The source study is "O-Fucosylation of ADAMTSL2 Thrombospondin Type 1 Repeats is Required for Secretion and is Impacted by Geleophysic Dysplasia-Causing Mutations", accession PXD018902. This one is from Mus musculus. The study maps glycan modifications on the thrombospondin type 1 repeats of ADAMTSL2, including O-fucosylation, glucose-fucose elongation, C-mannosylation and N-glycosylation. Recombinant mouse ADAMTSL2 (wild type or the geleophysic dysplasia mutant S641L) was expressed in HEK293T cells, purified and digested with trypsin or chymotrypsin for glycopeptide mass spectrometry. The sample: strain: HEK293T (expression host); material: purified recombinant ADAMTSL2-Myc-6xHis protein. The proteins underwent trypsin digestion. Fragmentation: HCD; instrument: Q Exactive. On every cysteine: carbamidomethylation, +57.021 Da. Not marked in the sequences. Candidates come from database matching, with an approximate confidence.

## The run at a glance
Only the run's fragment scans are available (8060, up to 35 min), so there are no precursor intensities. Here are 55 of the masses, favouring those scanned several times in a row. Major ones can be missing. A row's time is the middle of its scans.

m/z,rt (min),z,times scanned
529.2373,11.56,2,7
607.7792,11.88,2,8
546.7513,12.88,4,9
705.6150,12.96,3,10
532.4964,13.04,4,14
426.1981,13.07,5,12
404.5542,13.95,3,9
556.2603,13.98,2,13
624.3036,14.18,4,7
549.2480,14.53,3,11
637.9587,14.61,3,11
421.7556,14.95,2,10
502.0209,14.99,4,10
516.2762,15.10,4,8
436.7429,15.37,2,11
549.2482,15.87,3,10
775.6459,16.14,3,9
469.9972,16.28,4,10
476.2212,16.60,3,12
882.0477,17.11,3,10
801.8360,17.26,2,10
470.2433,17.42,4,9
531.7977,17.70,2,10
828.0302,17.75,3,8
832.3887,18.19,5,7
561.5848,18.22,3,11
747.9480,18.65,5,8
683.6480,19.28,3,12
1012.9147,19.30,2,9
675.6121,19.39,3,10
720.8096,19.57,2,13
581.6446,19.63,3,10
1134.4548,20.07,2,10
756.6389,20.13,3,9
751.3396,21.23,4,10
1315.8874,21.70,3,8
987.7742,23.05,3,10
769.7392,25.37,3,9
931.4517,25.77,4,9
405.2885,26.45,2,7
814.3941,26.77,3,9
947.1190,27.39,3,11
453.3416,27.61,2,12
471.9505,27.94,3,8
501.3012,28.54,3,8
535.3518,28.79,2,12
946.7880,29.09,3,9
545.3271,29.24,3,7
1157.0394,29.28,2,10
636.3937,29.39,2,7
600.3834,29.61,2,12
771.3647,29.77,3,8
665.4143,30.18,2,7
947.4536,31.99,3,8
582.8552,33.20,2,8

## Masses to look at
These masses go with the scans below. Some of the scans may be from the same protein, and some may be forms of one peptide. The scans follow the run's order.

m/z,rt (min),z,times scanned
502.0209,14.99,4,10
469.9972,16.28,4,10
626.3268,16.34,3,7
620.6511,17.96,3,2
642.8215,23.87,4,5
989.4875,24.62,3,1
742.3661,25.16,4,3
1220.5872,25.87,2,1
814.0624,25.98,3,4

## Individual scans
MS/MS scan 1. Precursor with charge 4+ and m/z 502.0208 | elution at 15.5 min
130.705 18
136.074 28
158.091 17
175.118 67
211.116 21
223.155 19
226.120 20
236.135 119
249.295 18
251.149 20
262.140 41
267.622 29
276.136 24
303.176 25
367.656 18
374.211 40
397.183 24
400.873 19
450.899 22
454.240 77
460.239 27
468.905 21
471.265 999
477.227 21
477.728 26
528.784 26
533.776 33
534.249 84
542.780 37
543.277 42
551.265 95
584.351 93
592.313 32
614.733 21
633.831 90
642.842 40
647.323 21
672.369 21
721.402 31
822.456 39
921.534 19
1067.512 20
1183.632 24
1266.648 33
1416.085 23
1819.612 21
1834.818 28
Peaks accounted for: {"imm(Y)": 136.07, "y1-NH3+": 158.09, "y1+": 175.12, "int(HL-CO)": 223.16, "y5++": 236.14, "int(HL)": 251.15, "b5-NH3++": 267.62, "b5++": 276.14, "y3+": 303.18, "y4+": 374.21, "b4-NH3+": 397.18, "y5-NH3+": 454.24, "y5+": 471.27, "b9-H2O++": 477.23, "b9-NH3++": 477.73, "b10-H2O++": 533.78, "b5-NH3+": 534.25, "b10++": 542.78, "b10++ isotope": 543.28, "b5+": 551.27, "y6+": 584.35, "b11++": 592.31, "b12-H2O++": 633.83, "b12++": 642.84, "b6-NH3+": 647.32, "y7+": 721.40, "y8+": 822.46, "y9+": 921.53, "b10-NH3+": 1067.51, "b11+": 1183.63, "b12-H2O+": 1266.65}
Peptide: KGNNHLGYSLVTHIPAGAR 0.99
Source protein: ADAMTS-like protein 2 (Adamtsl2, Q7TSK7)

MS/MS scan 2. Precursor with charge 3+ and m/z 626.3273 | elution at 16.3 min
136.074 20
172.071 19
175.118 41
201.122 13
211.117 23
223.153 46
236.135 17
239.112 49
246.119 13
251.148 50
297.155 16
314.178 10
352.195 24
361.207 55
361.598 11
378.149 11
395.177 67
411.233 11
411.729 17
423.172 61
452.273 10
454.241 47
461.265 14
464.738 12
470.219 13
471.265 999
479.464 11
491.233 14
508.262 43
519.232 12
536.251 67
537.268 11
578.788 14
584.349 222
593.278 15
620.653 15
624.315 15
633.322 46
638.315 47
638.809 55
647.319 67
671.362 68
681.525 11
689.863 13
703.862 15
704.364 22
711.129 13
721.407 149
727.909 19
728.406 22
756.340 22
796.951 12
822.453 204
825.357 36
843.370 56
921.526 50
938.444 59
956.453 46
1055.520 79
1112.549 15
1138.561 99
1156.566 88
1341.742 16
Compared with scan 1, this peptide measures about 128.09 Da lighter. Shared peaks include scan 1's y1+, y5+, y5++, y6+, y7+, y8+ and y9+. Shifted by that mass, divided by the ion's charge: scan 1's b5+ to 423.17 (b4+ here), b11+ to 1055.52 (b10+ here), b12++ to 578.79 (b11++ here).
Peaks accounted for: {"imm(Y)": 136.07, "b2+": 172.07, "y1+": 175.12, "int(SL)": 201.12, "int(TH-CO)": 211.12, "int(HL-CO)": 223.15, "y5++": 236.14, "int(TH)": 239.11, "int(HL)": 251.15, "int(PAGA)": 297.16, "int(THI)": 352.20, "y7++": 361.21, "a4+": 395.18, "y8++": 411.73, "b4+": 423.17, "y5-NH3+": 454.24, "y9++": 461.27, "b9-NH3++": 470.22, "y5+": 471.27, "a5+": 508.26, "b5-NH3+": 519.23, "b5+": 536.25, "b11++": 578.79, "y6+": 584.35, "b6+": 593.28, "prec-NH3+++": 620.65, "b12-H2O++": 638.32, "b12-NH3++": 638.81, "b12++": 647.32, "y13++": 671.36, "b13++": 703.86, "b13++ isotope": 704.36, "y7+": 721.41, "y14++": 727.91, "y14++ isotope": 728.41, "b7+": 756.34, "y8+": 822.45, "b8-H2O+": 825.36, "b8+": 843.37, "y9+": 921.53, "b9-H2O+": 938.44, "b9+": 956.45, "b10+": 1055.52, "b11-H2O+": 1138.56, "b11+": 1156.57}
Peptide: GNNHLGYSLVTHIPAGAR 0.99
Source protein: ADAMTS-like protein 2 (Adamtsl2, Q7TSK7)

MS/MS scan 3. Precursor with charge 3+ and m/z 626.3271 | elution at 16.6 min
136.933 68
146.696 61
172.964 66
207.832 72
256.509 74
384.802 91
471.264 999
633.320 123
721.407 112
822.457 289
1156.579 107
Same precursor as scan 2 and at about the same time. Recurring here: that scan's b11+, y5+, y7+ and y8+.
Peaks accounted for: {"y5+": 471.26, "y7+": 721.41, "y8+": 822.46, "b11+": 1156.58}
Peptide: GNNHLGYSLVTHIPAGAR 0.60
Source protein: ADAMTS-like protein 2 (Adamtsl2, Q7TSK7), if the peptide is right

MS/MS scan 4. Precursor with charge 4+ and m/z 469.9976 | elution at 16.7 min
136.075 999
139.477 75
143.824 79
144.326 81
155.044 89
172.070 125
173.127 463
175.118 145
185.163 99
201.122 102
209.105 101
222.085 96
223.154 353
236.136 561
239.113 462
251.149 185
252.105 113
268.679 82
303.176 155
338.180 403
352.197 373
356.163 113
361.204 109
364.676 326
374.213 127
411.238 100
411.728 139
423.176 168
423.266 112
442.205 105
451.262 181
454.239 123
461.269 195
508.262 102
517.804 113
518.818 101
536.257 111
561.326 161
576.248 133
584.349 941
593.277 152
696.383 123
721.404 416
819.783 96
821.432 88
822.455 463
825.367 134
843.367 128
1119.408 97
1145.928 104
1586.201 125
Same neutral mass as scan 2, at another charge and at about the same time. Recurring here: scan 2's y1+, y5++, y6+, y7+, y7++, y8+, y8++ and y9++.
Peaks accounted for: {"imm(Y)": 136.08, "b2-NH3+": 155.04, "b2+": 172.07, "int(SL-CO)": 173.13, "y1+": 175.12, "int(SL)": 201.12, "int(HL-CO)": 223.15, "y5++": 236.14, "int(TH)": 239.11, "int(HL)": 251.15, "y3+": 303.18, "int(VTH)": 338.18, "int(THI)": 352.20, "y7++": 361.20, "y4+": 374.21, "y8++": 411.73, "b4+": 423.18, "int(LVTH)": 451.26, "y5-NH3+": 454.24, "y9++": 461.27, "a5+": 508.26, "y10++": 517.80, "b5+": 536.26, "y11++": 561.33, "b6-NH3+": 576.25, "y6+": 584.35, "b6+": 593.28, "y7+": 721.40, "y8+": 822.46, "b8-H2O+": 825.37, "b8+": 843.37}
Peptide: GNNHLGYSLVTHIPAGAR 0.99
Source protein: ADAMTS-like protein 2 (Adamtsl2, Q7TSK7)

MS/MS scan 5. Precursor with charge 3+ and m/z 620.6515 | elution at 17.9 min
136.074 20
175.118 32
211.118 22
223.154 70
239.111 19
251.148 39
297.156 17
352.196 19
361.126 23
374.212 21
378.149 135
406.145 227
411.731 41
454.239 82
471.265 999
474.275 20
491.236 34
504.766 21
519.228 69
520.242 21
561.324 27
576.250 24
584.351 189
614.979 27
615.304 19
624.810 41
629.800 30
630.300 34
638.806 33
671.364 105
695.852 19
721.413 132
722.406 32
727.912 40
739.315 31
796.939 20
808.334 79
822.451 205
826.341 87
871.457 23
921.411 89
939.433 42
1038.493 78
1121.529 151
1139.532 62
Peaks accounted for: {"imm(Y)": 136.07, "y1+": 175.12, "int(TH-CO)": 211.12, "int(HL-CO)": 223.15, "int(TH)": 239.11, "int(HL)": 251.15, "int(PAGA)": 297.16, "int(THI)": 352.20, "y4+": 374.21, "a4+": 378.15, "b4+": 406.15, "y8++": 411.73, "y5-NH3+": 454.24, "y5+": 471.27, "a5+": 491.24, "b5+": 519.23, "y11++": 561.32, "b6+": 576.25, "y6+": 584.35, "prec-NH3+++": 614.98, "b12-H2O++": 629.80, "b12-NH3++": 630.30, "b12++": 638.81, "y13++": 671.36, "y7+": 721.41, "y14++": 727.91, "b7+": 739.32, "b8-H2O+": 808.33, "y8+": 822.45, "b8+": 826.34, "b9-H2O+": 921.41, "b9+": 939.43, "b10+": 1038.49, "b11-H2O+": 1121.53, "b11+": 1139.53}
Peptide: GN(-nh3)NHLGYSLVTHIPAGAR 0.35; else GNN(-nh3)HLGYSLVTHIPAGAR 0.35
Localization is not certain.
Source protein: ADAMTS-like protein 2 (Adamtsl2, Q7TSK7), if the peptide is right

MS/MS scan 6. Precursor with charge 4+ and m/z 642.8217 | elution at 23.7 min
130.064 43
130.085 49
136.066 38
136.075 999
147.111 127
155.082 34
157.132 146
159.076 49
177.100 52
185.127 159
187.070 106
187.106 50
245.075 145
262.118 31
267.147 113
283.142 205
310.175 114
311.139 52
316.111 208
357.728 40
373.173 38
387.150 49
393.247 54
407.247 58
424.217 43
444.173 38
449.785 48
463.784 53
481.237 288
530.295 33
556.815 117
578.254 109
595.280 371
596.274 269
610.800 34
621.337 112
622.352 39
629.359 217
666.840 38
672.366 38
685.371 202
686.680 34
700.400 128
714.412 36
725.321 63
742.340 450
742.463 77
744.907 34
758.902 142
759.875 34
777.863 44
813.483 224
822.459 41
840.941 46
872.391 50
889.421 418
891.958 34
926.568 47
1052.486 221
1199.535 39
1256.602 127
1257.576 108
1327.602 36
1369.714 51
Peaks accounted for: {"y1-NH3+": 130.09, "imm(Y)": 136.08, "y1+": 147.11, "int(LA-CO)": 157.13, "int(SA)": 159.08, "int(LA)": 185.13, "int(AD)": 187.07, "int(DE)": 245.08, "int(FN)": 262.12, "int(FY-CO)": 283.14, "y2+": 310.18, "int(FY)": 311.14, "int(ADE)": 316.11, "int(SADV)": 373.17, "int(ADEA)": 387.15, "b8++": 407.25, "y3+": 424.22, "b9++": 463.78, "y4+": 481.24, "b5+": 530.30, "b11++": 556.82, "y5-NH3+": 578.25, "y5+": 595.28, "y22++++": 610.80, "b12++": 621.34, "b6+": 629.36, "b14++": 685.37, "y6-NH3+": 725.32, "y6+": 742.34, "b15++": 758.90, "b8+": 813.48, "y7-NH3+": 872.39, "y7+": 889.42, "b9+": 926.57, "y8+": 1052.49, "y9+": 1199.54, "y11+": 1327.60, "b14+": 1369.71}
Peptide: KKSADVLALADEAGFYFFNGNYK 0.99
Source protein: ADAMTS-like protein 2 (Adamtsl2, Q7TSK7)

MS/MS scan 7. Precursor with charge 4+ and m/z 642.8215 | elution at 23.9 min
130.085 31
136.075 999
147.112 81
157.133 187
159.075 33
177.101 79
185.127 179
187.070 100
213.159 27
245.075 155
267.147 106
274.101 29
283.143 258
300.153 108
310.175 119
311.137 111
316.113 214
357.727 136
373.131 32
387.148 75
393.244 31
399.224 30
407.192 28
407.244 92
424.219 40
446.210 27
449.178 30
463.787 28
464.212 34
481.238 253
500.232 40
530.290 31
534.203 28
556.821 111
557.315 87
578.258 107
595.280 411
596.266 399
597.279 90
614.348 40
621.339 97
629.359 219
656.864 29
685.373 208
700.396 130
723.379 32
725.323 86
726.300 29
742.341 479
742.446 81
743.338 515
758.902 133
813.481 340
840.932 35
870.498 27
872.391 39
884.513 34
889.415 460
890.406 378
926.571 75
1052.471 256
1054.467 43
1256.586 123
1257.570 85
The same precursor as scan 6 and at about the same time. Recurring here: that scan's y1+, y2+, y3+, y4+, y5+, y6+, y7+ and y8+.
Peaks accounted for: {"y1-NH3+": 130.09, "imm(Y)": 136.08, "y1+": 147.11, "int(LA-CO)": 157.13, "int(SA)": 159.08, "int(LA)": 185.13, "int(AD)": 187.07, "int(VL)": 213.16, "int(DE)": 245.08, "int(SAD)": 274.10, "int(FY-CO)": 283.14, "int(LAD)": 300.15, "y2+": 310.18, "int(FY)": 311.14, "int(ADE)": 316.11, "int(ADEA)": 387.15, "int(ADVL)": 399.22, "y3-NH3+": 407.19, "b8++": 407.24, "y3+": 424.22, "int(NGNY)": 449.18, "b9++": 463.79, "y4-NH3+": 464.21, "y4+": 481.24, "b5+": 530.29, "b11++": 556.82, "y5-NH3+": 578.26, "y5+": 595.28, "b12++": 621.34, "b6+": 629.36, "b13++": 656.86, "b14++": 685.37, "y6-NH3+": 725.32, "y6+": 742.34, "b7+": 742.45, "b15++": 758.90, "b8+": 813.48, "y7-NH3+": 872.39, "y7+": 889.42, "b9+": 926.57, "y8+": 1052.47, "y10+": 1256.59}
Peptide: KKSADVLALADEAGFYFFNGNYK 0.99
Source protein: ADAMTS-like protein 2 (Adamtsl2, Q7TSK7)

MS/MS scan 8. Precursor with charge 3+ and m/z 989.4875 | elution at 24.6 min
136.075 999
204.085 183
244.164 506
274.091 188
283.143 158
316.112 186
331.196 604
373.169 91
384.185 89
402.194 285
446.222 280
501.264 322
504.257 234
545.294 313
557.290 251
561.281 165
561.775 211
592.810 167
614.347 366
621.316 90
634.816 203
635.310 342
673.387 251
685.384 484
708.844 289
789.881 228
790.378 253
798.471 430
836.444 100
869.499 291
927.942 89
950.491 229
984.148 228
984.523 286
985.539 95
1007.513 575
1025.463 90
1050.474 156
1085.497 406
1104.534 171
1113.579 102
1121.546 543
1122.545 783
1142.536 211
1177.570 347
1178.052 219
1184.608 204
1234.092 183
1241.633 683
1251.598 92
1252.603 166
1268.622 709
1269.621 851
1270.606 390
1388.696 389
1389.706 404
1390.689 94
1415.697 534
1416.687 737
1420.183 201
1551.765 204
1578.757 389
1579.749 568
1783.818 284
Peaks accounted for: {"imm(Y)": 136.08, "y2+": 244.16, "int(ADE)": 316.11, "y3+": 331.20, "int(SADV)": 373.17, "b4-H2O+": 384.19, "b4+": 402.19, "y4+": 446.22, "b5+": 501.26, "y9++": 504.26, "y5+": 545.29, "b11++": 557.29, "y10++": 561.28, "b12++": 592.81, "b6+": 614.35, "b13++": 621.32, "y11++": 634.82, "y6+": 673.39, "b7+": 685.38, "y13++": 789.88, "y13++ isotope": 790.38, "b8+": 798.47, "y7+": 836.44, "b9+": 869.50, "y8+": 950.49, "b10+": 984.52, "y9+": 1007.51, "y10-NH3+": 1104.53, "b11+": 1113.58, "y10+": 1121.55, "b12+": 1184.61, "b13+": 1241.63, "y11-NH3+": 1251.60, "b23-NH3++": 1252.60, "y11+": 1268.62, "y11+ isotope": 1269.62, "b14+": 1388.70, "b14+ isotope": 1389.71, "y12+": 1415.70, "b15+": 1551.77, "y13+": 1578.76, "y13+ isotope": 1579.75}
Peptide: KSADVLALADEAGFYFFNGNYKVDSPK 0.99
Source protein: ADAMTS-like protein 2 (Adamtsl2, Q7TSK7)

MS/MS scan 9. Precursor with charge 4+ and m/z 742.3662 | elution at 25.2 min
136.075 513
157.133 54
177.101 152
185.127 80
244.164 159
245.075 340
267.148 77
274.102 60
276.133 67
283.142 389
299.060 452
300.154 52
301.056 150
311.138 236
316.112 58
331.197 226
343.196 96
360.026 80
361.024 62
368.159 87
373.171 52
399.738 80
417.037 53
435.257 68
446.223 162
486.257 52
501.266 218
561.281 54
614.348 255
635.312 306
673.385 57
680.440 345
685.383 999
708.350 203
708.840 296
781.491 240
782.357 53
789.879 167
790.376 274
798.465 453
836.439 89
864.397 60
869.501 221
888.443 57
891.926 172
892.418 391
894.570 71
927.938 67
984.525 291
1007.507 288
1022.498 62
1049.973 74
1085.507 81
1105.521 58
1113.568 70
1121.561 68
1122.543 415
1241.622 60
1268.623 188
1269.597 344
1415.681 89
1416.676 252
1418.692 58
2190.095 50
The same neutral mass as scan 8, in a different charge state. The peaks in common include scan 8's y6+, y7+, y9+, y10+, y10++, y11+, y12+ and y13++.
Peaks accounted for: {"imm(Y)": 136.08, "int(LA-CO)": 157.13, "int(LA)": 185.13, "y2+": 244.16, "int(DE)": 245.08, "int(SAD)": 274.10, "int(AGF)": 276.13, "int(FY-CO)": 283.14, "int(LAD)": 300.15, "int(FY)": 311.14, "int(ADE)": 316.11, "y3+": 331.20, "b7++": 343.20, "int(GFY)": 368.16, "int(SADV)": 373.17, "b8++": 399.74, "b9++": 435.26, "y4+": 446.22, "b5+": 501.27, "y10++": 561.28, "b6+": 614.35, "y6+": 673.39, "b7+": 685.38, "y12++": 708.35, "y13++": 789.88, "y13++ isotope": 790.38, "b8+": 798.47, "y7+": 836.44, "b9+": 869.50, "y15++": 891.93, "b10+": 984.53, "y9+": 1007.51, "b11+": 1113.57, "y10+": 1121.56, "b13+": 1241.62, "y11+": 1268.62, "y12+": 1415.68}
Peptide: KSADVLALADEAGFYFFNGNYKVDSPK 0.99
Source protein: ADAMTS-like protein 2 (Adamtsl2, Q7TSK7)

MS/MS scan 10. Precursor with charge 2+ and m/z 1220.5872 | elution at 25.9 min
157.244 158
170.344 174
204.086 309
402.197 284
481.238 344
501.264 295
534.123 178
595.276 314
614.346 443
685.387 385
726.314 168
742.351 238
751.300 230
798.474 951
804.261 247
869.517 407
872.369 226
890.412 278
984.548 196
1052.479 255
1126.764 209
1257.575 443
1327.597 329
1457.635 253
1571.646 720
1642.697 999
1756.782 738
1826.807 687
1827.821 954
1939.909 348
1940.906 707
Relative to scan 7, this peptide measures about 128.10 Da lighter. Shared peaks include scan 7's y4+, y5+, y6+ and y8+. Shifted by that mass: scan 7's b5+ to 402.20 (b4+ here), b6+ to 501.26 (b5+ here), b7+ to 614.35 (b6+ here), b8+ to 685.39 (b7+ here), b9+ to 798.47 (b8+ here).
Peaks accounted for: {"b4+": 402.20, "y4+": 481.24, "b5+": 501.26, "y5+": 595.28, "b6+": 614.35, "b7+": 685.39, "y6+": 742.35, "b8+": 798.47, "b9+": 869.52, "b10+": 984.55, "y8+": 1052.48, "y11+": 1327.60, "y14+": 1642.70, "y16+": 1826.81, "y16+ isotope": 1827.82, "y17+": 1939.91, "y17+ isotope": 1940.91}
Peptide: KSADVLALADEAGFYFFNGNYK 0.99
Source protein: ADAMTS-like protein 2 (Adamtsl2, Q7TSK7)

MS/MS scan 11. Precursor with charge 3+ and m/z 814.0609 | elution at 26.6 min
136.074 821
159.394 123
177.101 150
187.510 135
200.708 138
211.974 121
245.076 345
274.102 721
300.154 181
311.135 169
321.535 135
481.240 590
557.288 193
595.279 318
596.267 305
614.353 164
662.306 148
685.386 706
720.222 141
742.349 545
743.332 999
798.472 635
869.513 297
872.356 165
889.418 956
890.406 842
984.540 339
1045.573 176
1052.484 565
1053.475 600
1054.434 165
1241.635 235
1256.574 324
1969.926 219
The same neutral mass as scan 10, at another charge. Shared peaks include scan 10's b7+, b8+, b9+, b10+, y4+, y5+, y6+ and y8+.
Peaks accounted for: {"imm(Y)": 136.07, "int(DE)": 245.08, "int(SAD)": 274.10, "int(LAD)": 300.15, "y4+": 481.24, "b11++": 557.29, "y5+": 595.28, "b6+": 614.35, "b7+": 685.39, "y6+": 742.35, "b8+": 798.47, "b9+": 869.51, "y7+": 889.42, "b10+": 984.54, "y8+": 1052.48, "b13+": 1241.64, "y10+": 1256.57}
Peptide: KSADVLALADEAGFYFFNGNYK 0.99
Source protein: ADAMTS-like protein 2 (Adamtsl2, Q7TSK7)

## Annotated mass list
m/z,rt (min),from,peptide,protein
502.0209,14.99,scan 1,KGNNHLGYSLVTHIPAGAR,Adamtsl2
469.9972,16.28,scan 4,GNNHLGYSLVTHIPAGAR,Adamtsl2
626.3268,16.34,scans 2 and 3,GNNHLGYSLVTHIPAGAR,Adamtsl2
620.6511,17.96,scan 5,GN(-nh3)NHLGYSLVTHIPAGAR (only a guess),"Adamtsl2, if the peptide is right"
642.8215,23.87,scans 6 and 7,KKSADVLALADEAGFYFFNGNYK,Adamtsl2
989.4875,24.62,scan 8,KSADVLALADEAGFYFFNGNYKVDSPK,Adamtsl2
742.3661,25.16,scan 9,KSADVLALADEAGFYFFNGNYKVDSPK,Adamtsl2
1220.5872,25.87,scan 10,KSADVLALADEAGFYFFNGNYK,Adamtsl2
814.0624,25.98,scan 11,KSADVLALADEAGFYFFNGNYK,Adamtsl2

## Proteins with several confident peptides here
- Scans 1, 2, 4, 6, 7, 8, 9, 10 and 11: 5 peptides of ADAMTS-like protein 2 (Adamtsl2, Q7TSK7). These scans cover residues 222-240 and 248-275 of its 957 residues. Scans 3 and 5 may belong here too.